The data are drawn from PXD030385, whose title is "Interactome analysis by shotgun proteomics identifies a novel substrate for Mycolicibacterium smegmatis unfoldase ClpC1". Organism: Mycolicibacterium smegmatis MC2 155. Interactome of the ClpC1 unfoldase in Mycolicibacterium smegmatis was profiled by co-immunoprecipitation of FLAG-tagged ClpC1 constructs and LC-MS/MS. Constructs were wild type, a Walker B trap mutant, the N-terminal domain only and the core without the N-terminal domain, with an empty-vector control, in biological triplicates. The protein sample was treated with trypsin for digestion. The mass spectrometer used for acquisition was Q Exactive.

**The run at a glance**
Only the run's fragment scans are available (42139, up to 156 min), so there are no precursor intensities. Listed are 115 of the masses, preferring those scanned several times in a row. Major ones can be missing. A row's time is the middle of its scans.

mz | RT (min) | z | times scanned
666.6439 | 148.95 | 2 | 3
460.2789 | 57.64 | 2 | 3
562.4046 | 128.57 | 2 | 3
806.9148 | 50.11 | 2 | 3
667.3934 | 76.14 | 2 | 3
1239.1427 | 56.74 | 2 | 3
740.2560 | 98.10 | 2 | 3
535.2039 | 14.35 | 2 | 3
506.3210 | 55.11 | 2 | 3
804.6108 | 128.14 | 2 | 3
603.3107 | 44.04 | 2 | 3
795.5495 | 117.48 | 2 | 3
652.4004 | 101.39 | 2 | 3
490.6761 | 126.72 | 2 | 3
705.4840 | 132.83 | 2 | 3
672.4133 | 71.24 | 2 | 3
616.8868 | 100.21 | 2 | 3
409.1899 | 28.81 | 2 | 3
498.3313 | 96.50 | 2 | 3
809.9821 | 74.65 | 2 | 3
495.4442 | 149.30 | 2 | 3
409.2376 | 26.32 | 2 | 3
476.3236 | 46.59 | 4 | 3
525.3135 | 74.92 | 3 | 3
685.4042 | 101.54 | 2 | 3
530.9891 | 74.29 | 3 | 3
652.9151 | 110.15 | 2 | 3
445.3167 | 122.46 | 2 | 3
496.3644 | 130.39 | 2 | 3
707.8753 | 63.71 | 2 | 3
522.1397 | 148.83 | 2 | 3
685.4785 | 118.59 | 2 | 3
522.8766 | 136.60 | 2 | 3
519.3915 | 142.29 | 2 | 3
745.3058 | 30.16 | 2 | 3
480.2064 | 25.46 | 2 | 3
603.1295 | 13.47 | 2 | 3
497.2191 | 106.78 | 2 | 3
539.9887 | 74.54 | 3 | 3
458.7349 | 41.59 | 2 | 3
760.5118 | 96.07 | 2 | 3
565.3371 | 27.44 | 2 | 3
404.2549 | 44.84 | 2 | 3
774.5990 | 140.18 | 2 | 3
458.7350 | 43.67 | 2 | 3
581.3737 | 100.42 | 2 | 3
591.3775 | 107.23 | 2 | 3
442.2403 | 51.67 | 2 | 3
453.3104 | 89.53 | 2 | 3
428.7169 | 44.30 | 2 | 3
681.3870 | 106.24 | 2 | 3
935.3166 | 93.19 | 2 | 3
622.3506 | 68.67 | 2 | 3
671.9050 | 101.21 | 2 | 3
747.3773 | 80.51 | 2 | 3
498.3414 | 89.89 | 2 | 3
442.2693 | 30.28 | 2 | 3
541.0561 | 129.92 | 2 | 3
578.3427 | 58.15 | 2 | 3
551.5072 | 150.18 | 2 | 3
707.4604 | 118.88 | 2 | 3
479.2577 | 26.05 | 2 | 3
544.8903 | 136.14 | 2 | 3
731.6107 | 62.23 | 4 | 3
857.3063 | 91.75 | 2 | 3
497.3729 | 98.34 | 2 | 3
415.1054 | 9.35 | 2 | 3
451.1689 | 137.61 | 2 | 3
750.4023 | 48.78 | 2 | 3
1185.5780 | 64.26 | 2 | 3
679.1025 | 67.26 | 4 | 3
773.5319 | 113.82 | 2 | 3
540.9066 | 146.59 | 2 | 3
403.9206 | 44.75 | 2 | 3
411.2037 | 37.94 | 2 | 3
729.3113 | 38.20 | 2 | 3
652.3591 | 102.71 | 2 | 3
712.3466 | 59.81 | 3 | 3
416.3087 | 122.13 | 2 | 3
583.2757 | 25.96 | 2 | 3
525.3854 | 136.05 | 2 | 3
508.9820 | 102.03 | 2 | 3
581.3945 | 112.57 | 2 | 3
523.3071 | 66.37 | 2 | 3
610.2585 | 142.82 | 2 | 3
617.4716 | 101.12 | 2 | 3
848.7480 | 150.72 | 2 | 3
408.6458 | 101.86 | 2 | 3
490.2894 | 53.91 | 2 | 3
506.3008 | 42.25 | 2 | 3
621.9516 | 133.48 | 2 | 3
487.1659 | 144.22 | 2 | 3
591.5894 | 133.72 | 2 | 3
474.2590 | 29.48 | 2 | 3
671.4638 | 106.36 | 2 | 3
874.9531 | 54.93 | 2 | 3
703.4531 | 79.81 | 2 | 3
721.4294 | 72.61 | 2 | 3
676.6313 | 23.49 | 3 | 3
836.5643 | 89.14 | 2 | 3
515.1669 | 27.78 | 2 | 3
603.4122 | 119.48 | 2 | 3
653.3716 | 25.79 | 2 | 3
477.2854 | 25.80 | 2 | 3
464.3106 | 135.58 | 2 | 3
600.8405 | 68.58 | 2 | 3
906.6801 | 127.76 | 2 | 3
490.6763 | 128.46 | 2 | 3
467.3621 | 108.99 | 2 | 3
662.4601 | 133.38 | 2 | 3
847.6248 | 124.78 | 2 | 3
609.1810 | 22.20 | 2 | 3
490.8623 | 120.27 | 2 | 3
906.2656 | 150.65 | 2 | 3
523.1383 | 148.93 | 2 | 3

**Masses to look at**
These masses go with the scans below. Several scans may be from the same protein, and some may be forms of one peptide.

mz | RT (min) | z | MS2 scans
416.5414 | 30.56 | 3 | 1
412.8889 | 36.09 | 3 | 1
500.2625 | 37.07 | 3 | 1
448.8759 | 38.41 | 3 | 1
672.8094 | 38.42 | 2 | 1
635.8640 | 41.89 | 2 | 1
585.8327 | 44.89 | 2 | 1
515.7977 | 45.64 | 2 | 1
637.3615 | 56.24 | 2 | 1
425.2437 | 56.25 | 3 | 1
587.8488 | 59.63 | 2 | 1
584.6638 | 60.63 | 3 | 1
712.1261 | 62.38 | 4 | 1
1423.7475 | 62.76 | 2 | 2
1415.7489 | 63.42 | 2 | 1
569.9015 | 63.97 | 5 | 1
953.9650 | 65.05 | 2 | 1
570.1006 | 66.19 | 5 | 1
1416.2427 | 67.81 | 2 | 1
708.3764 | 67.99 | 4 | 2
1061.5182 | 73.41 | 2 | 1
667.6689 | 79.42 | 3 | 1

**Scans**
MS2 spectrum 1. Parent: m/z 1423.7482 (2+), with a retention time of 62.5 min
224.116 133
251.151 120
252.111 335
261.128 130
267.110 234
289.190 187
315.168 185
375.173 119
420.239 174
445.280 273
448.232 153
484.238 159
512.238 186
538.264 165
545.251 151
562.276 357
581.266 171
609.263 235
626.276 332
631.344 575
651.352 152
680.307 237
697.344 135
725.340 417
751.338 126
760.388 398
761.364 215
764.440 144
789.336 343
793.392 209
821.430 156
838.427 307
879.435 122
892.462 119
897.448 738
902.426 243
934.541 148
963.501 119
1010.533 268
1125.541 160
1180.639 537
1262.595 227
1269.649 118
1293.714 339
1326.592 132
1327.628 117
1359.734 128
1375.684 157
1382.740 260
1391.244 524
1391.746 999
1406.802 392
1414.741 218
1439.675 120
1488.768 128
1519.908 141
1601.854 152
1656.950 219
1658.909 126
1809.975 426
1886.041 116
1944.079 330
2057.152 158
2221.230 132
Suggested sequence: M[Oxidation]LNHNYIGTEHILLGLIHEGEGVAAK picked at isotope +1 (0.99)
Protein: ATP-dependent Clp protease ATP-binding subunit ClpC1 (clpC1, A0R574)
Peak labels: 224.116 [int NH-CO], 251.151 [int HI], 252.111 [int NH], 261.128 [b2], 267.110 [int EH], 289.190 [y3], 375.173 [b3], 445.280 [y5], 448.232 [b4-CH4SO], 484.238 [a4], 512.238 [b4], 562.276 [b5-CH4SO], 626.276 [b5], 631.344 [y7], 725.340 [b6-CH4SO], 760.388 [y8], 789.336 [b6], 838.427 [b7-CH4SO], 879.435 [y9-H2O], 897.448 [y9], 902.426 [b7], 1010.533 [y10], 1125.541 [b10-CH4SO], 1180.639 [y12], 1262.595 [b11-CH4SO], 1293.714 [y13], 1326.592 [b11], 1375.684 [b12-CH4SO], 1391.244 [p-CH4SO++], 1391.746 [p-CH4SO++ M+1], 1406.802 [y14], 1414.741 [p-NH3++], 1439.675 [b12], 1488.768 [b13-CH4SO], 1519.908 [y15], 1601.854 [b14-CH4SO], 1656.950 [y16], 1944.079 [y19], 2057.152 [y20]

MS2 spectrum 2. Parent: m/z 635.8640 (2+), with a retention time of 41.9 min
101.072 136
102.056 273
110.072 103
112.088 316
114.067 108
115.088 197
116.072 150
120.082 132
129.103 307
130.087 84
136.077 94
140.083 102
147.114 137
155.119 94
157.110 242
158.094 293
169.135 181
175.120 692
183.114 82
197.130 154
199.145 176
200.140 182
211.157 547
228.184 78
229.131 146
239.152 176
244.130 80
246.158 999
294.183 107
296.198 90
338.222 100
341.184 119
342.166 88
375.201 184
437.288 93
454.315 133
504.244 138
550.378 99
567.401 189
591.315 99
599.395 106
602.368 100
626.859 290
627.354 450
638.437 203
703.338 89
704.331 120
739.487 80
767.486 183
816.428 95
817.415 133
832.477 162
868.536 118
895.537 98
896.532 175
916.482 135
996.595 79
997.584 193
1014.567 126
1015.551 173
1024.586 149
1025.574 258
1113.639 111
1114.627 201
Suggested sequence: RVVVLAQ[Deamidated]EEAR (0.99)
Protein: ATP-dependent Clp protease ATP-binding subunit ClpC1 (clpC1, A0R574)
Peak labels: 102.056 [imm. E], 112.088 [imm. R-NH3], 157.110 [y1-H2O], 158.094 [y1-NH3], 175.120 [y1], 199.145 [int VV], 228.184 [a2], 229.131 [y2-NH3], 239.152 [b2-NH3], 246.158 [y2], 338.222 [b3-NH3], 375.201 [y3], 437.288 [b4-NH3], 454.315 [b4], 504.244 [y4], 550.378 [b5-NH3], 567.401 [b5], 626.859 [p-H2O++], 627.354 [p-NH3++], 638.437 [b6], 704.331 [y6], 739.487 [a7], 767.486 [b7], 817.415 [y7], 868.536 [a8], 896.532 [b8], 916.482 [y8], 997.584 [a9], 1015.551 [y9], 1025.574 [b9], 1114.627 [y10]

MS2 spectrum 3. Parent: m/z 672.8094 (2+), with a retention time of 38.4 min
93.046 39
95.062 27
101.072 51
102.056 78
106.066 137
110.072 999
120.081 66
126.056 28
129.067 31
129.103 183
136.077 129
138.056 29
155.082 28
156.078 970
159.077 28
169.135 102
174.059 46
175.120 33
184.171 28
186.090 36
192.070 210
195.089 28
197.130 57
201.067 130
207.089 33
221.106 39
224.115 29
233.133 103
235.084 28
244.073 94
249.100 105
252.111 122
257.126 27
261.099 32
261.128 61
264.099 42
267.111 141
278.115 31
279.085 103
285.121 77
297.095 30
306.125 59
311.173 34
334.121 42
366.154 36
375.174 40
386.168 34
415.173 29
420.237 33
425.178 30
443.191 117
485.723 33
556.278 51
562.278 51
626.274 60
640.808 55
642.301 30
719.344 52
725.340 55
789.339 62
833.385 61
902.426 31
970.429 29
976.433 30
Suggested sequence: M[Oxidation]LNHNYIGTEH (0.99)
Protein: ATP-dependent Clp protease ATP-binding subunit ClpC1 (clpC1, A0R574)
Peak labels: 102.056 [imm. E], 110.072 [imm. H], 136.077 [imm. Y], 156.078 [y1], 159.077 [int GT], 197.130 [b2-CH4SO], 224.115 [int NH-CO], 233.133 [a2], 252.111 [int NH], 261.128 [b2], 267.111 [y2-H2O], 278.115 [int NY], 285.121 [y2], 311.173 [b3-CH4SO], 366.154 [int NHN], 375.174 [b3], 386.168 [y3], 415.173 [int HNY], 425.178 [y4-H2O], 443.191 [y4], 485.723 [y8++], 556.278 [y5], 562.278 [b5-CH4SO], 626.274 [b5], 640.808 [p-CH4SO++], 719.344 [y6], 725.340 [b6-CH4SO], 789.339 [b6], 833.385 [y7], 902.426 [b7]

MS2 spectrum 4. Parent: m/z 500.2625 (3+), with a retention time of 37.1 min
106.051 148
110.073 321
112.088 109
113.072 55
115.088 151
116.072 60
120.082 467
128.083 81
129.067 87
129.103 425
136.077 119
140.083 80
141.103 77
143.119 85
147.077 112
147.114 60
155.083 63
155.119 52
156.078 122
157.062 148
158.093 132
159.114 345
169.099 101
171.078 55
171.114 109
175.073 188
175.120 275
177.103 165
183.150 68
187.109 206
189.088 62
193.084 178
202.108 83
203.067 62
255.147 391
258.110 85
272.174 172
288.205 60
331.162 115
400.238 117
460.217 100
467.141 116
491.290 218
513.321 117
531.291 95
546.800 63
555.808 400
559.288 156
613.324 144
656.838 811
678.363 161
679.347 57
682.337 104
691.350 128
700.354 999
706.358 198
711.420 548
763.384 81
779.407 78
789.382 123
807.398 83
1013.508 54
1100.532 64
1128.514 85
Suggested sequence: VSSDENRPLTGAPR (0.99)
Protein: RNA helicase (rhlE, I7G5C3)
Peak labels: 112.088 [imm. R-NH3], 129.067 [int GA], 147.077 [int SS-CO], 157.062 [int SS-H2O], 158.093 [y1-NH3], 159.114 [a2], 169.099 [b2-H2O], 175.073 [int SS], 175.120 [y1], 187.109 [b2], 203.067 [int SD], 255.147 [y2-NH3], 272.174 [y2], 491.290 [y9++], 546.800 [y10-H2O++], 555.808 [y10++], 613.324 [y11++], 656.838 [y12++], 691.350 [y13-H2O++], 700.354 [y13++], 711.420 [y7]

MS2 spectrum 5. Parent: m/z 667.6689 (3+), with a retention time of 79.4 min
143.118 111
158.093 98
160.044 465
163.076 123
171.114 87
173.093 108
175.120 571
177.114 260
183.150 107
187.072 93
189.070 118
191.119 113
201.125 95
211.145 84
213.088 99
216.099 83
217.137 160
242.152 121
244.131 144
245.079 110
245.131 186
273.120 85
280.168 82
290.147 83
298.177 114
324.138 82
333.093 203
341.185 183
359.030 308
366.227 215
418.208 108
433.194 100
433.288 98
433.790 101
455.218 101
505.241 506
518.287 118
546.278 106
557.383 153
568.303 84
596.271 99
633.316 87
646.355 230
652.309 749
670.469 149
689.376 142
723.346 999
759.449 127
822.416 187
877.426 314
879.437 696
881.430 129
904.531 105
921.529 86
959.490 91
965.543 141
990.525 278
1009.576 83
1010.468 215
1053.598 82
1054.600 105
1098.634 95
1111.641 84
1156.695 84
Suggested sequence: FPLSPFMGIMGVAFSQDR picked at isotope +1 (0.99)
Protein: Acetamidase/Formamidase (MSMEI_5212, I7GDZ0)
Peak labels: 143.118 [int GI-CO], 158.093 [y1-NH3], 171.114 [int GI], 175.120 [y1], 183.150 [int PL-CO], 189.070 [int MG], 201.125 [int LS], 211.145 [int PL], 216.099 [int SQ], 217.137 [a2], 245.131 [b2], 273.120 [y2-NH3], 280.168 [int PLS-H2O], 290.147 [y2], 298.177 [int PLS], 418.208 [y3], 433.194 [int PFMG], 505.241 [y4], 546.278 [int PFMGI], 652.309 [y5], 689.376 [b6], 723.346 [y6], 822.416 [y7], 877.426 [b8], 879.437 [y8], 990.525 [b9], 1010.468 [y9]

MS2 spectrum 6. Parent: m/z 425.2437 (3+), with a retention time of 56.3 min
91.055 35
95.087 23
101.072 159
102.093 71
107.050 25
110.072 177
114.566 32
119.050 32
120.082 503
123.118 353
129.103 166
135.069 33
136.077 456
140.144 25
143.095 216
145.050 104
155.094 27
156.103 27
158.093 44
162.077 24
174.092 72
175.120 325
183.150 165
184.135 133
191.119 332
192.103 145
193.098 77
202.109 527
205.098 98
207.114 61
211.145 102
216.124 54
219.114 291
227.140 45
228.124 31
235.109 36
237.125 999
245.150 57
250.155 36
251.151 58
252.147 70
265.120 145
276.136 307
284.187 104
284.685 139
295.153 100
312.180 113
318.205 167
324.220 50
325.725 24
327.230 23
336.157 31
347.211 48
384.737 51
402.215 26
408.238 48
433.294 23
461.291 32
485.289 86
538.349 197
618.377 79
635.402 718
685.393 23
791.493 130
Suggested sequence: TYAFGVPLLHR (0.99)
Protein: RNA helicase (rhlE, I7G5C3)
Peak labels: 110.072 [imm. H], 120.082 [imm. F], 136.077 [imm. Y], 158.093 [y1-NH3], 175.120 [y1], 183.150 [int PL-CO], 191.119 [int AF-CO], 205.098 [int FG], 207.114 [int YA-CO], 211.145 [int PL], 219.114 [int AF], 235.109 [int YA], 237.125 [a2], 251.151 [int LH], 265.120 [b2], 276.136 [int AFG], 295.153 [y2-NH3], 312.180 [y2], 318.205 [y5++], 336.157 [b3], 408.238 [y3-NH3], 461.291 [int PLLH], 538.349 [y4], 618.377 [y5-NH3], 635.402 [y5], 791.493 [y7]

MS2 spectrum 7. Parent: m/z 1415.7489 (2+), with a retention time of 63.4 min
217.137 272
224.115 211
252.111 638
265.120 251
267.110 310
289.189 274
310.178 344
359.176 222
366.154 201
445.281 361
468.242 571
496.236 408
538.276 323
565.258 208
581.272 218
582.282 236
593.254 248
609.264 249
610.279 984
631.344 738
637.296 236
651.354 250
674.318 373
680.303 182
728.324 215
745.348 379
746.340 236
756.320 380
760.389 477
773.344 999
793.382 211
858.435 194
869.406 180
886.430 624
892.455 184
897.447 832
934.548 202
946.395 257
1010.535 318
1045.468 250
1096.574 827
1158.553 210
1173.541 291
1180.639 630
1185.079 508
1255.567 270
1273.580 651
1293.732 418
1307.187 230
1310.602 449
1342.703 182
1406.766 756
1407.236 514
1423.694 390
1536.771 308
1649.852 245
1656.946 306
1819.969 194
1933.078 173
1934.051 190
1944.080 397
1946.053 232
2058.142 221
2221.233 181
Suggested sequence: MLNHNYIGTEHILLGLIHEGEGVAAK picked at isotope +1 (0.99)
Protein: ATP-dependent Clp protease ATP-binding subunit ClpC1 (clpC1, A0R574)
Peak labels: 217.137 [a2], 224.115 [int NH-CO], 252.111 [int NH], 267.110 [int EH], 289.189 [y3], 359.176 [b3], 366.154 [int NHN], 445.281 [y5], 468.242 [a4], 496.236 [b4], 582.282 [a5], 593.254 [b5-NH3], 610.279 [b5], 631.344 [y7], 745.348 [a6], 756.320 [b6-NH3], 760.389 [y8], 773.344 [b6], 858.435 [a7], 869.406 [b7-NH3], 886.430 [b7], 897.447 [y9], 1010.535 [y10], 1173.541 [b10], 1180.639 [y12], 1293.732 [y13], 1310.602 [b11], 1423.694 [b12], 1536.771 [b13], 1649.852 [b14], 1656.946 [y16], 1819.969 [b16], 1944.080 [y19]

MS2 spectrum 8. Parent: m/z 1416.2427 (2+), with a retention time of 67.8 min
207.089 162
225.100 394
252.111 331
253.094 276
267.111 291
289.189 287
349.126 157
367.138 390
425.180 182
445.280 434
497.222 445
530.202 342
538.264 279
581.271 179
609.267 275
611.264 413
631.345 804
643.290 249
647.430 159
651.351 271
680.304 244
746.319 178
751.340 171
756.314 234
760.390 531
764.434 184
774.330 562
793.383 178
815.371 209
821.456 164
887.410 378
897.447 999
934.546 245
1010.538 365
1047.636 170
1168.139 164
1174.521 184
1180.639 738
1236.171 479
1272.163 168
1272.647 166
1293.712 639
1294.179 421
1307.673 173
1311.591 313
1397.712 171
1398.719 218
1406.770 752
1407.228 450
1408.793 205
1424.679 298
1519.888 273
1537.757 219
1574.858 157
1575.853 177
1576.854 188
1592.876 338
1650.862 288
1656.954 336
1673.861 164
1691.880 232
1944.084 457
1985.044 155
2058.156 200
Suggested sequence: MLN[Deamidated]HNYIGTEHILLGLIHEGEGVAAK picked at isotope +1 (0.85); other (0.15)
Protein: ATP-dependent Clp protease ATP-binding subunit ClpC1 (clpC1, A0R574)
Peak labels: 225.100 [int N[Deamidated]H-CO], 252.111 [int HN], 253.094 [int N[Deamidated]H], 267.111 [int EH], 289.189 [y3], 367.138 [int N[Deamidated]HN], 425.180 [int GTEH], 445.280 [y5], 497.222 [b4], 530.202 [int N[Deamidated]HNY], 611.264 [b5], 631.345 [y7], 756.314 [b6-H2O], 760.390 [y8], 774.330 [b6], 887.410 [b7], 897.447 [y9], 1010.538 [y10], 1174.521 [b10], 1180.639 [y12], 1236.171 [y23++], 1293.712 [y13], 1311.591 [b11], 1407.228 [p-NH3++], 1424.679 [b12], 1519.888 [y15], 1537.757 [b13], 1650.862 [b14], 1656.954 [y16], 1944.084 [y19]

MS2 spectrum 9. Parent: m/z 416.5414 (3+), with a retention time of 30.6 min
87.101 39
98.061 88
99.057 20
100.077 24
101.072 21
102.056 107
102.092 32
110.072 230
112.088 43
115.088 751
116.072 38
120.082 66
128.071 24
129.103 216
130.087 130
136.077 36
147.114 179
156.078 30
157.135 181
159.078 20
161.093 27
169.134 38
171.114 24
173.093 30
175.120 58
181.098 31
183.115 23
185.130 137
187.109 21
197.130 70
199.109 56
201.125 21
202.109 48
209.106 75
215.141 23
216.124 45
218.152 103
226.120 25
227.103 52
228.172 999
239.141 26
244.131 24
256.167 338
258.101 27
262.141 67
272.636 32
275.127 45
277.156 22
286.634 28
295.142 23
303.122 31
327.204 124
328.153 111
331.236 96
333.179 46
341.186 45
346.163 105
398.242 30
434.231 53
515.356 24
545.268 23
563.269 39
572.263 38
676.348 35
Suggested sequence: AHHPELETADK (0.99)
Protein: Cytochrome c oxidase subunit 1 (ctaD, I7G2W4)
Peak labels: 102.056 [imm. E], 110.072 [imm. H], 129.103 [y1-H2O], 130.087 [y1-NH3], 147.114 [y1], 209.106 [b2], 244.131 [y2-H2O], 262.141 [y2], 286.634 [b5++], 328.153 [b3-H2O], 333.179 [y3], 346.163 [b3], 434.231 [y4], 545.268 [y5-H2O], 563.269 [y5], 572.263 [b5], 676.348 [y6]

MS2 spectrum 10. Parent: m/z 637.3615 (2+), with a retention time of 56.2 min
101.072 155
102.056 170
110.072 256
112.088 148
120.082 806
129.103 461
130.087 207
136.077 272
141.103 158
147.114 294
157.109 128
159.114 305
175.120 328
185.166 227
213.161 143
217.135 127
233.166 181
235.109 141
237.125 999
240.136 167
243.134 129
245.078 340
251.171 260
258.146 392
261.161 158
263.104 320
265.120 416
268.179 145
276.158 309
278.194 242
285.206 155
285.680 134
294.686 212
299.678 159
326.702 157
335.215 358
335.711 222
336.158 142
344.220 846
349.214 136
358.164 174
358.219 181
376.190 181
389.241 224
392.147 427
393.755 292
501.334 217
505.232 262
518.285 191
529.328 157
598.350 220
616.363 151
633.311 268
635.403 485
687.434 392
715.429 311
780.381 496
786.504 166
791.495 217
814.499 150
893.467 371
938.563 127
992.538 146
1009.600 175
Same neutral mass as scan 6, in a different charge state and at about the same time. Recurring here: that scan's b2, b3, y1, y5 and y7.
Suggested sequence: TYAFGVPLLHR (0.99)
Protein: RNA helicase (rhlE, I7G5C3)
Peak labels: 110.072 [imm. H], 112.088 [imm. R-NH3], 120.082 [imm. F], 136.077 [imm. Y], 157.109 [y1-H2O], 175.120 [y1], 237.125 [a2], 265.120 [b2], 336.158 [b3], 635.403 [y5], 791.495 [y7], 938.563 [y8], 1009.600 [y9]

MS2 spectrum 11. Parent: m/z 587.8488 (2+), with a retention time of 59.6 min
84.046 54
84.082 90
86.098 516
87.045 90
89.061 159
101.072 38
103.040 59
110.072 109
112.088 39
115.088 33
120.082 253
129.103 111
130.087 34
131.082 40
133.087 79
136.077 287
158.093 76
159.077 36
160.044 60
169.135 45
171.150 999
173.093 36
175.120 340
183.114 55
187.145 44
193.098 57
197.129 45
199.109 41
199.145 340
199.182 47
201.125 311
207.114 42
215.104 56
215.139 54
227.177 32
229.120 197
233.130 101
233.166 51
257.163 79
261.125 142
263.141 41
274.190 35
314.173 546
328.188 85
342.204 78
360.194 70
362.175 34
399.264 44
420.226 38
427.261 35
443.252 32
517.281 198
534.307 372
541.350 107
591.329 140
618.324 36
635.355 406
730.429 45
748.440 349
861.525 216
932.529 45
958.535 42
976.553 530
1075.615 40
Suggested sequence: VVDLLTPYVR (0.99)
Protein: ATP synthase subunit beta (atpD, A0R200)
Peak labels: 86.098 [imm. L/I], 112.088 [imm. R-NH3], 136.077 [imm. Y], 158.093 [y1-NH3], 171.150 [a2], 175.120 [y1], 187.145 [int LT-CO], 197.129 [int LT-H2O], 199.109 [int TP], 199.145 [b2], 199.182 [int LL-CO], 201.125 [int DL-CO], 215.104 [int VD], 215.139 [int LT], 227.177 [int LL], 229.120 [int DL], 233.130 [int PY-CO], 257.163 [y2-NH3], 261.125 [int PY], 263.141 [int YV], 274.190 [y2], 314.173 [b3], 328.188 [int VDL], 342.204 [int DLL], 360.194 [int PYV], 362.175 [int TPY], 399.264 [a4], 420.226 [y3-NH3], 427.261 [b4], 443.252 [int DLLT], 517.281 [y4-NH3], 534.307 [y4], 618.324 [y5-NH3], 635.355 [y5], 730.429 [y6-H2O], 748.440 [y6], 861.525 [y7], 958.535 [y8-H2O], 976.553 [y8], 1075.615 [y9]

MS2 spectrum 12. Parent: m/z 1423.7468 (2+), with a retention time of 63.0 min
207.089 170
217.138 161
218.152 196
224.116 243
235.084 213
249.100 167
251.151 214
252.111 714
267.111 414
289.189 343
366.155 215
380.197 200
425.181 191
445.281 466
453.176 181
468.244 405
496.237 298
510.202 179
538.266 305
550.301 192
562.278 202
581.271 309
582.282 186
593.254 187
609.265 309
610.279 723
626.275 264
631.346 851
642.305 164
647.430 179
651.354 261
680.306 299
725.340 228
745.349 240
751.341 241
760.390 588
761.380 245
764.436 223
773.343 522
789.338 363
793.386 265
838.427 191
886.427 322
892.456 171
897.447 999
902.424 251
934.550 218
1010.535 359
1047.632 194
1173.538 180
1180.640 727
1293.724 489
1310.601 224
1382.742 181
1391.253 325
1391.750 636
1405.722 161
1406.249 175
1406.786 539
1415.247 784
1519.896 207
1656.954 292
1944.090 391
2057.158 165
Suggested sequence: M[Oxidation]LNHNYIGTEHILLGLIHEGEGVAAK picked at isotope +1 (0.90)
Protein: ATP-dependent Clp protease ATP-binding subunit ClpC1 (clpC1, A0R574)
Peak labels: 218.152 [y2], 289.189 [y3], 366.155 [int NHN], 380.197 [int EHI], 425.181 [int GTEH], 445.281 [y5], 453.176 [int HEGE], 562.278 [b5-CH4SO], 626.275 [b5], 631.346 [y7], 725.340 [b6-CH4SO], 760.390 [y8], 789.338 [b6], 838.427 [b7-CH4SO], 897.447 [y9], 902.424 [b7], 1010.535 [y10], 1180.640 [y12], 1293.724 [y13], 1391.253 [p-CH4SO++], 1391.750 [p-CH4SO++ M+1], 1519.896 [y15], 1656.954 [y16], 2057.158 [y20]

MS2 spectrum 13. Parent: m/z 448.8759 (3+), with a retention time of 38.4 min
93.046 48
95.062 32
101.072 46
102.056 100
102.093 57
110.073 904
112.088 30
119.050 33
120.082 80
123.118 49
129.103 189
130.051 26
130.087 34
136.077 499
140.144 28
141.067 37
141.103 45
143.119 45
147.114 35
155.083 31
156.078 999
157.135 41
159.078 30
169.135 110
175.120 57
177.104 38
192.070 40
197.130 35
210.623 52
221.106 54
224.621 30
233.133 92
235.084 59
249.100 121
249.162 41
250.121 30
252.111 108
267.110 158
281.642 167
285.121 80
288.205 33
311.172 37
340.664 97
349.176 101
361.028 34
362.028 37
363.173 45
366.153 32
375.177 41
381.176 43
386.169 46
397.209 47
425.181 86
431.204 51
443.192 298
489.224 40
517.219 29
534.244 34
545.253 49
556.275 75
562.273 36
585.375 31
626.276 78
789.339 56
The same neutral mass as scan 3, at another charge and at about the same time. Recurring here: scan 3's b5, b6, y1, y2, y3, y4 and y5.
Suggested sequence: M[Oxidation]LNHNYIGTEH (0.95); MLNH[Oxidation]NYIGTEH (0.05)
Too few site-determining ions to place the modification firmly.
Protein: ATP-dependent Clp protease ATP-binding subunit ClpC1 (clpC1, A0R574)
Peak labels for the first candidate: 102.056 [imm. E], 110.073 [imm. H], 136.077 [imm. Y], 141.067 [int GT-H2O], 156.078 [y1], 159.078 [int GT], 197.130 [b2-CH4SO], 233.133 [a2], 252.111 [int NH], 267.110 [y2-H2O], 285.121 [y2], 311.172 [b3-CH4SO], 366.153 [int NHN], 386.169 [y3], 425.181 [y4-H2O], 443.192 [y4], 556.275 [y5], 562.273 [b5-CH4SO], 626.276 [b5], 789.339 [b6]

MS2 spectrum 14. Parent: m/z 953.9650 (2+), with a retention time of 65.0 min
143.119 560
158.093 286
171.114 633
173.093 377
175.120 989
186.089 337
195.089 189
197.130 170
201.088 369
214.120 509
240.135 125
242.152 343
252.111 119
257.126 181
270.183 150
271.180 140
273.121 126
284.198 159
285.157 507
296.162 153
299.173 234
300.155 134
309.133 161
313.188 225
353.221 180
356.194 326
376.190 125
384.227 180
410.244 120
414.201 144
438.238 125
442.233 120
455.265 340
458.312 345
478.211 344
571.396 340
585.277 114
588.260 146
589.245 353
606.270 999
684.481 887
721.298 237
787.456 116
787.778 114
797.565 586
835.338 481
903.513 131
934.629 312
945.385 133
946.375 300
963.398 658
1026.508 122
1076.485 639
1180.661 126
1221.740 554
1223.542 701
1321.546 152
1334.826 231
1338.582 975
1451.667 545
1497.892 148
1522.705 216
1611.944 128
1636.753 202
Suggested sequence: AVVNALDFLQNDQGMDR picked at isotope +1 (0.99)
Protein: Acetamidase/Formamidase (MSMEI_5212, I7GDZ0)
Peak labels: 143.119 [a2], 158.093 [y1-NH3], 171.114 [b2], 175.120 [y1], 186.089 [int NA], 214.120 [int VN], 242.152 [int LQ], 270.183 [b3], 273.121 [y2-NH3], 285.157 [int VNA], 299.173 [int NAL], 300.155 [int ALD], 313.188 [int VVN], 356.194 [int LQN], 376.190 [int LDF], 384.227 [b4], 414.201 [int NALD], 438.238 [b5-NH3], 455.265 [b5], 478.211 [y4], 588.260 [y5-H2O], 589.245 [y5-NH3], 606.270 [y5], 721.298 [y6], 835.338 [y7], 945.385 [y8-H2O], 946.375 [y8-NH3], 963.398 [y8], 1076.485 [y9], 1321.546 [y11-NH3], 1338.582 [y11], 1451.667 [y12], 1522.705 [y13], 1636.753 [y14]

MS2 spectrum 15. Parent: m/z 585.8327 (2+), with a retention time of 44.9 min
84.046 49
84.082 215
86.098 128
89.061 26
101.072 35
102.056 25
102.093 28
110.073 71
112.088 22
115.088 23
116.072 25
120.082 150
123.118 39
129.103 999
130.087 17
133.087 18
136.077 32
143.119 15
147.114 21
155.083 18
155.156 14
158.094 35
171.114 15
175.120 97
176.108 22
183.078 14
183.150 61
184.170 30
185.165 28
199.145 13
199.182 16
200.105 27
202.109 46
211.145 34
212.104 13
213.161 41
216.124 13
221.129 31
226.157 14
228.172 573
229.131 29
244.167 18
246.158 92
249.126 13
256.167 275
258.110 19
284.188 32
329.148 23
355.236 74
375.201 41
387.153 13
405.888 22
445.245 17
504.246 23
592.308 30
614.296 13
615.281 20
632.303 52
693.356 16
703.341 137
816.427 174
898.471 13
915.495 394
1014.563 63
Compared with scan 2, this peptide measures about 100.06 Da lighter. The peaks in common include scan 2's y1, y2, y3 and y4. Moved by the same mass: scan 2's y8 to 816.427 (y7 here), y9 to 915.495 (y8 here), y10 to 1014.563 (y9 here).
Suggested sequence: [Carbamidomethyl]-VVVLAQEEAR (0.85); other (0.15)
Protein: ATP-dependent Clp protease ATP-binding subunit ClpC1 (clpC1, A0R574)
Peak labels: 84.046 [imm. E-H2O], 86.098 [imm. L/I], 101.072 [imm. Q], 102.056 [imm. E], 112.088 [imm. R-NH3], 129.103 [a1], 158.094 [y1-NH3], 175.120 [y1], 185.165 [int VL-CO], 199.145 [int VV], 200.105 [int AQ], 213.161 [int VL], 228.172 [a2], 229.131 [y2-NH3], 246.158 [y2], 256.167 [b2], 258.110 [int QE], 329.148 [int AQE], 355.236 [b3], 375.201 [y3], 387.153 [int QEE], 504.246 [y4], 614.296 [y5-H2O], 615.281 [y5-NH3], 632.303 [y5], 703.341 [y6], 816.427 [y7], 898.471 [y8-NH3], 915.495 [y8], 1014.563 [y9]

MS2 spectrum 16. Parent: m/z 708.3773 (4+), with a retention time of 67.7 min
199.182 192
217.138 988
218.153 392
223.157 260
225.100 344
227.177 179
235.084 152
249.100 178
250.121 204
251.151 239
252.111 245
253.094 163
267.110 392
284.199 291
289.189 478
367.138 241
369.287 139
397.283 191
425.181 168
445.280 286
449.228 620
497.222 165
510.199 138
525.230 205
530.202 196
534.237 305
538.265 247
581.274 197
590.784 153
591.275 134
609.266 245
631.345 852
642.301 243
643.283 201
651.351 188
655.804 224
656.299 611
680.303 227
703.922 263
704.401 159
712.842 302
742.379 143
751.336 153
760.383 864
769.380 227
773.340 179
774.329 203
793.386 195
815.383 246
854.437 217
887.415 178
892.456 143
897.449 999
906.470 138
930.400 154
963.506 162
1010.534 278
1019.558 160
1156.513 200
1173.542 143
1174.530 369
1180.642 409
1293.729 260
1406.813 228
Suggested sequence: MLN[Deamidated]HNYIGTEHILLGLIHEGEGVAAK (0.85); MLNHN[Deamidated]YIGTEHILLGLIHEGEGVAAK (0.10)
Too few site-determining ions to place the modification firmly.
Protein: ATP-dependent Clp protease ATP-binding subunit ClpC1 (clpC1, A0R574)
Peak labels for the first candidate: 199.182 [int IL-CO], 217.138 [a2], 218.153 [y2], 223.157 [int HI-CO], 225.100 [int N[Deamidated]H-CO], 227.177 [int IL], 249.100 [int EH-H2O], 251.151 [int HI], 252.111 [int HN], 253.094 [int N[Deamidated]H], 267.110 [int EH], 284.199 [int LLG], 289.189 [y3], 367.138 [int N[Deamidated]HN], 397.283 [int ILLG], 425.181 [int GTEH], 445.280 [y5], 449.228 [y9++], 497.222 [b4], 530.202 [int N[Deamidated]HNY], 631.345 [y7], 656.299 [b11++], 712.842 [b12++], 742.379 [y8-H2O], 760.383 [y8], 769.380 [b13++], 774.329 [b6], 854.437 [b15++], 887.415 [b7], 897.449 [y9], 1010.534 [y10], 1156.513 [b10-H2O], 1174.530 [b10], 1180.642 [y12], 1293.729 [y13], 1406.813 [y14]

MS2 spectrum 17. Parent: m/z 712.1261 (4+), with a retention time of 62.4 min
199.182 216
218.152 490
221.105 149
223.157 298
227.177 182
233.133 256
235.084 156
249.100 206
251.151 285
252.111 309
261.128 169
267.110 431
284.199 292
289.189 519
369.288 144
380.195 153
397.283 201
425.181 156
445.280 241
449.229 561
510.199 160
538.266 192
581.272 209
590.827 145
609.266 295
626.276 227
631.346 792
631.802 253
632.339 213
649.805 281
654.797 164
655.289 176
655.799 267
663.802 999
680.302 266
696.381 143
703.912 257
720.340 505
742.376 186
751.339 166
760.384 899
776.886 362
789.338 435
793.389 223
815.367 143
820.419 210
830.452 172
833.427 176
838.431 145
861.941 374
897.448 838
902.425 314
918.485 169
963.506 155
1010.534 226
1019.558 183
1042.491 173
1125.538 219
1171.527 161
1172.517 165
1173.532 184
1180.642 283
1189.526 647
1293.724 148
Compared with scan 3, this peptide measures about 1500.87 Da heavier. Shared peaks include scan 3's b2, b5, b6 and b7.
Suggested sequence: M[Oxidation]LNHNYIGTEHILLGLIHEGEGVAAK (0.98)
Protein: ATP-dependent Clp protease ATP-binding subunit ClpC1 (clpC1, A0R574)
Peak labels: 199.182 [int IL-CO], 218.152 [y2], 223.157 [int HI-CO], 227.177 [int IL], 233.133 [a2], 249.100 [int EH-H2O], 251.151 [int HI], 252.111 [int NH], 261.128 [b2], 267.110 [int EH], 284.199 [int LLG], 289.189 [y3], 380.195 [int EHI], 397.283 [int ILLG], 425.181 [int GTEH], 445.280 [y5], 449.229 [y9++], 590.827 [y12++], 626.276 [b5], 631.346 [y7], 654.797 [b11-H2O++], 655.289 [b11-NH3++], 663.802 [b11++], 703.912 [y14++], 720.340 [b12++], 742.376 [y8-H2O], 760.384 [y8], 776.886 [b13++], 789.338 [b6], 833.427 [b14++], 838.431 [b7-CH4SO], 861.941 [b15++], 897.448 [y9], 902.425 [b7], 918.485 [b16++], 1010.534 [y10], 1042.491 [b9-H2O], 1125.538 [b10-CH4SO], 1171.527 [b10-H2O], 1172.517 [b10-NH3], 1180.642 [y12], 1293.724 [y13]

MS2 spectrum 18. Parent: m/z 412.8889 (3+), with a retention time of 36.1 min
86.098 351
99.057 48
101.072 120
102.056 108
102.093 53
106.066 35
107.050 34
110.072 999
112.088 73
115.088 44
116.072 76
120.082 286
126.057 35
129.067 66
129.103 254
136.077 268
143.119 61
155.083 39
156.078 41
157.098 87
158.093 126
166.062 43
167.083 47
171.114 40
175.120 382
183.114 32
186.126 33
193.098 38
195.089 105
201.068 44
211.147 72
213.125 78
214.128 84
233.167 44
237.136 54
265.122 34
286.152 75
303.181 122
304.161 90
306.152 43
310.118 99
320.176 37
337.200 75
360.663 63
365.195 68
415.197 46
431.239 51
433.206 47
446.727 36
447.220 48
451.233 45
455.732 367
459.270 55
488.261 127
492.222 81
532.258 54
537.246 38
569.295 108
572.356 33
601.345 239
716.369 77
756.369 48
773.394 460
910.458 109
Suggested sequence: VGAVHGDLGQGAR (0.99)
Protein: RNA helicase (rhlE, I7G5C3)
Peak labels: 86.098 [imm. L/I], 101.072 [imm. Q], 110.072 [imm. H], 112.088 [imm. R-NH3], 129.067 [int GA], 129.103 [a2], 143.119 [int AV-CO], 157.098 [b2], 158.093 [y1-NH3], 171.114 [int AV], 175.120 [y1], 195.089 [int HG], 237.136 [int VH], 286.152 [y3-NH3], 303.181 [y3], 310.118 [int HGD], 365.195 [int GAVH], 431.239 [y4], 446.727 [y9-H2O++], 447.220 [y9-NH3++], 455.732 [y9++], 488.261 [y5], 569.295 [y12++], 601.345 [y6], 716.369 [y7], 756.369 [y8-NH3], 773.394 [y8], 910.458 [y9]

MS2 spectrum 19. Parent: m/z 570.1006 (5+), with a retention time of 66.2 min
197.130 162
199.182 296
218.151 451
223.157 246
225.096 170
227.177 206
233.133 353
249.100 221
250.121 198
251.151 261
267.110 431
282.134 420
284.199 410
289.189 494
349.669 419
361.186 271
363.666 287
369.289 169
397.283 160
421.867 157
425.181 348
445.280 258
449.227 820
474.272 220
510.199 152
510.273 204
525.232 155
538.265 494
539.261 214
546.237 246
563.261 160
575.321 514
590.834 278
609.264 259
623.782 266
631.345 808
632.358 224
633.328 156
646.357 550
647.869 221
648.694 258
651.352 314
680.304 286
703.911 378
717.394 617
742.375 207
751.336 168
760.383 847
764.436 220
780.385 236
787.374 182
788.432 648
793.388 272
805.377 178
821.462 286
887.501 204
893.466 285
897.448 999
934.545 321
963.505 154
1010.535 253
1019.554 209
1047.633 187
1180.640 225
Suggested sequence: M[Oxidation]LN[Deamidated]HNYIGTEHILLGLIHEGEGVAAK (0.45); M[Oxidation]LNHN[Deamidated]YIGTEHILLGLIHEGEGVAAK (0.25); other (0.30)
Too few site-determining ions to place the modification firmly.
Protein: ATP-dependent Clp protease ATP-binding subunit ClpC1 (clpC1, A0R574), if the peptide is right
Peak labels for the first candidate: 197.130 [b2-CH4SO], 218.151 [y2], 233.133 [a2], 284.199 [int LLG], 289.189 [y3], 397.283 [int ILLG], 425.181 [int GTEH], 445.280 [y5], 449.227 [y9++], 563.261 [b5-CH4SO], 631.345 [y7], 648.694 [y19+++], 703.911 [y14++], 742.375 [y8-H2O], 760.383 [y8], 897.448 [y9], 1010.535 [y10], 1180.640 [y12]

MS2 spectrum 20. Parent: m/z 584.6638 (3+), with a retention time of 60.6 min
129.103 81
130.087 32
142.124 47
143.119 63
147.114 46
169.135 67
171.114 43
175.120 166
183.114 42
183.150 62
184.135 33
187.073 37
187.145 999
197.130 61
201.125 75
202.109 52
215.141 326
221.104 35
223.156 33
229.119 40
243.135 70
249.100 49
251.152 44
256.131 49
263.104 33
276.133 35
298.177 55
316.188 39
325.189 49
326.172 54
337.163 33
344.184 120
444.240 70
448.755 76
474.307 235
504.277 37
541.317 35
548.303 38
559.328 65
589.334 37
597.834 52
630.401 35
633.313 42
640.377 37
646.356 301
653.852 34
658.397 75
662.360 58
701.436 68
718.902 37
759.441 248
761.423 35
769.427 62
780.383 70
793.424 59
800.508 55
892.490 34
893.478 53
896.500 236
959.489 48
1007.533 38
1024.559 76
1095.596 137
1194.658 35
Suggested sequence: TLTLEVAQHLGDSLVR (0.99)
Protein: ATP synthase subunit beta (atpD, A0R200)
Peak labels: 143.119 [int VA-CO], 171.114 [int VA], 175.120 [y1], 183.114 [int SL-H2O], 187.145 [a2], 197.130 [b2-H2O], 201.125 [int SL], 215.141 [b2], 223.156 [int HL-CO], 229.119 [int EV], 243.135 [int LE], 251.152 [int HL], 298.177 [b3-H2O], 316.188 [b3], 326.172 [int TLE-H2O], 337.163 [int AQH], 344.184 [int TLE], 448.755 [y8++], 474.307 [y4], 548.303 [y10++], 589.334 [y5], 597.834 [y11++], 646.356 [y6], 653.852 [y12-NH3++], 662.360 [y12++], 718.902 [y13++], 759.441 [y7], 769.427 [y14++], 896.500 [y8], 1007.533 [y9-NH3], 1024.559 [y9], 1095.596 [y10], 1194.658 [y11]

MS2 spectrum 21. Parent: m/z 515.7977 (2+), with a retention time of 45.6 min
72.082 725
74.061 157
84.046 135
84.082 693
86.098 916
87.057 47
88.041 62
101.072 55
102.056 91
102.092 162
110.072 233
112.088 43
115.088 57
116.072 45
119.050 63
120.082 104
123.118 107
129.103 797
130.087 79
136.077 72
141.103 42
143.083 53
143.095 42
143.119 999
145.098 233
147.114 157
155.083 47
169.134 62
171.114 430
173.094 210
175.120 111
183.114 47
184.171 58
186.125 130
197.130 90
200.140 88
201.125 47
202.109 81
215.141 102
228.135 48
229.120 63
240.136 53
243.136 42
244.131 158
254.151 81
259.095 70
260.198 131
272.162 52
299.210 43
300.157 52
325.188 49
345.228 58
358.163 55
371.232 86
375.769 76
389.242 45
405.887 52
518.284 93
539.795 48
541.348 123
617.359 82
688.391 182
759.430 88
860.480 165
Suggested sequence: [Carbamidomethyl]-IATAKQWR (0.30); other (0.70)
Protein: Protein translocase subunit SecD (secD, A0QWJ2), if the peptide is right
Peak labels: 74.061 [imm. T], 84.046 [imm. Q-NH3], 84.082 [imm. K-NH3], 86.098 [imm. L/I], 101.072 [imm. Q], 112.088 [imm. R-NH3], 143.119 [a1], 171.114 [b1], 175.120 [y1], 244.131 [int ATA], 325.188 [b3-H2O], 617.359 [y4], 688.391 [y5], 860.480 [y7]

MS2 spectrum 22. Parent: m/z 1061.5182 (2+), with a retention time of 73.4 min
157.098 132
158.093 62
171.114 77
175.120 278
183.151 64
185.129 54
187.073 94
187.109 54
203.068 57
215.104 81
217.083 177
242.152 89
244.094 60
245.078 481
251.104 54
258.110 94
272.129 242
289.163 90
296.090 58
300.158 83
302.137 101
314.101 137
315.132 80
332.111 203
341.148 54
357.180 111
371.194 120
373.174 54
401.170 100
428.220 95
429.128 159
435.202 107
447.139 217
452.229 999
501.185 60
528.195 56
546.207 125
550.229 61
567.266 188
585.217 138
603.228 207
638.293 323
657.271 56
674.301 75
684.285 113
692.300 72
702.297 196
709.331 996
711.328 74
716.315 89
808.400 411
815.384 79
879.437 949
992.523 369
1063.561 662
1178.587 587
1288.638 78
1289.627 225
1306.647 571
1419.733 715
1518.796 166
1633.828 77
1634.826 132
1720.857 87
Suggested sequence: GVDESDVLQDAIAVAADYNR picked at isotope +1 (0.99)
Protein: Acetamidase/Formamidase (MSMEI_5212, I7GDZ0)
Peak labels: 157.098 [b2], 158.093 [y1-NH3], 171.114 [int AV], 175.120 [y1], 185.129 [int AI], 187.073 [int DA], 187.109 [int VD-CO], 203.068 [int SD], 215.104 [int VD], 217.083 [int ES], 242.152 [int LQ], 244.094 [int QD], 245.078 [int DE], 258.110 [int AAD], 272.129 [b3], 289.163 [y2], 300.158 [int DAI], 302.137 [int SDV], 314.101 [int DES-H2O], 315.132 [int QDA], 332.111 [int DES], 357.180 [int LQD], 371.194 [int DAIA], 373.174 [a4], 401.170 [b4], 435.202 [y3-NH3], 447.139 [int DESD], 452.229 [y3], 550.229 [y4-NH3], 585.217 [b6-H2O], 603.228 [b6], 638.293 [y5], 674.301 [a7], 684.285 [b7-H2O], 692.300 [y6-NH3], 702.297 [b7], 709.331 [y6], 808.400 [y7], 815.384 [b8], 879.437 [y8], 992.523 [y9], 1063.561 [y10], 1178.587 [y11], 1288.638 [y12-H2O], 1289.627 [y12-NH3], 1306.647 [y12], 1419.733 [y13], 1518.796 [y14], 1633.828 [y15], 1634.826 [y15 M+1], 1720.857 [y16]

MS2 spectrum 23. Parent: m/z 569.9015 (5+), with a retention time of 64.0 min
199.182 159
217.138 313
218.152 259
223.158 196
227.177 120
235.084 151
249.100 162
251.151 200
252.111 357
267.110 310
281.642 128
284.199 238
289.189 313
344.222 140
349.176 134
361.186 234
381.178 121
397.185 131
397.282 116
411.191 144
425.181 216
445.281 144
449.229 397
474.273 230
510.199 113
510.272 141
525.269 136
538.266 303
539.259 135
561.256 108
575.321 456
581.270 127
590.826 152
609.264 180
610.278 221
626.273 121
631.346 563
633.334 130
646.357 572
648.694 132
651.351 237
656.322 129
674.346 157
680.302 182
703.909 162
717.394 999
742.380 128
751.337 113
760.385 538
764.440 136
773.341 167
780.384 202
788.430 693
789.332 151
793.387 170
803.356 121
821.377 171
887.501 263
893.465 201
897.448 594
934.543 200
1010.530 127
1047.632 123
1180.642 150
The same neutral mass as scan 17, in a different charge state, but 2 min later. Recurring here: scan 17's y7, y8, y9, y9++, y10, y12, y12++ and y14++.
Suggested sequence: M[Oxidation]LNHNYIGTEHILLGLIHEGEGVAAK (0.80); other (0.20)
Protein: ATP-dependent Clp protease ATP-binding subunit ClpC1 (clpC1, A0R574), if the peptide is right
Peak labels: 218.152 [y2], 284.199 [int LLG], 289.189 [y3], 397.282 [int ILLG], 425.181 [int GTEH], 445.281 [y5], 449.229 [y9++], 590.826 [y12++], 626.273 [b5], 631.346 [y7], 648.694 [y19+++], 703.909 [y14++], 742.380 [y8-H2O], 760.385 [y8], 789.332 [b6], 897.448 [y9], 1010.530 [y10], 1180.642 [y12]

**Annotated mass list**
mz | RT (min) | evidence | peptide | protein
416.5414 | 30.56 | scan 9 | AHHPELETADK | ctaD
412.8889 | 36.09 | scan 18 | VGAVHGDLGQGAR | rhlE
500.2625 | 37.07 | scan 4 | VSSDENRPLTGAPR | rhlE
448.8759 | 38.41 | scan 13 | M[Oxidation]LNHNYIGTEH (site uncertain) | clpC1
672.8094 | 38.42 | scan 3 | M[Oxidation]LNHNYIGTEH | clpC1
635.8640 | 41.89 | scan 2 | RVVVLAQ[Deamidated]EEAR | clpC1
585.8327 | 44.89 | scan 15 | [Carbamidomethyl]-VVVLAQEEAR | clpC1
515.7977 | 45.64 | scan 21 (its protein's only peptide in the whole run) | [Carbamidomethyl]-IATAKQWR (only a guess) | secD, if the peptide is right (rests on one peptide)
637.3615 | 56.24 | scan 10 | TYAFGVPLLHR | rhlE
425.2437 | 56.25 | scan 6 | TYAFGVPLLHR | rhlE
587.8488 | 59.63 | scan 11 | VVDLLTPYVR | atpD
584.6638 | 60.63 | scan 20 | TLTLEVAQHLGDSLVR | atpD
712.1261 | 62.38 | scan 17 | M[Oxidation]LNHNYIGTEHILLGLIHEGEGVAAK | clpC1
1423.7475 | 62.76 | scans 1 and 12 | M[Oxidation]LNHNYIGTEHILLGLIHEGEGVAAK picked at isotope +1 | clpC1
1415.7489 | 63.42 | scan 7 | MLNHNYIGTEHILLGLIHEGEGVAAK picked at isotope +1 | clpC1
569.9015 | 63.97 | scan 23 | M[Oxidation]LNHNYIGTEHILLGLIHEGEGVAAK (uncertain) | clpC1, if the peptide is right
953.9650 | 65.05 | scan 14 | AVVNALDFLQNDQGMDR picked at isotope +1 | Acetamidase/Formamidase (I7GDZ0)
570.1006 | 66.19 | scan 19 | M[Oxidation]LN[Deamidated]HNYIGTEHILLGLIHEGEGVAAK (only a guess) | clpC1, if the peptide is right
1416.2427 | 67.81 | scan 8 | MLN[Deamidated]HNYIGTEHILLGLIHEGEGVAAK picked at isotope +1 | clpC1
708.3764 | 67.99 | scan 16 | MLN[Deamidated]HNYIGTEHILLGLIHEGEGVAAK (site uncertain) | clpC1
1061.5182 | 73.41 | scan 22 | GVDESDVLQDAIAVAADYNR picked at isotope +1 | Acetamidase/Formamidase (I7GDZ0)
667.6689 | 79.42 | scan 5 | FPLSPFMGIMGVAFSQDR picked at isotope +1 | Acetamidase/Formamidase (I7GDZ0)

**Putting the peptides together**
- Scans 1, 2, 3, 7, 8, 12, 13, 15, 16 and 17: 4 peptides of ATP-dependent Clp protease ATP-binding subunit ClpC1 (clpC1, A0R574). These scans cover residues 11-47 of its 848 residues. Scans 19 and 23 may belong here too.
- Scans 4, 6, 10 and 18: 3 peptides of RNA helicase (rhlE, I7G5C3). These scans cover residues 69-93 and 296-308 of its 514 residues.
- Scans 5, 14 and 22: 3 peptides of Acetamidase/Formamidase (MSMEI_5212, I7GDZ0). These scans cover residues 165-184, 296-313 and 435-451 of its 487 residues.
- Scans 11 and 20: 2 peptides of ATP synthase subunit beta (atpD, A0R200). These scans cover residues 48-63 and 143-152 of its 475 residues.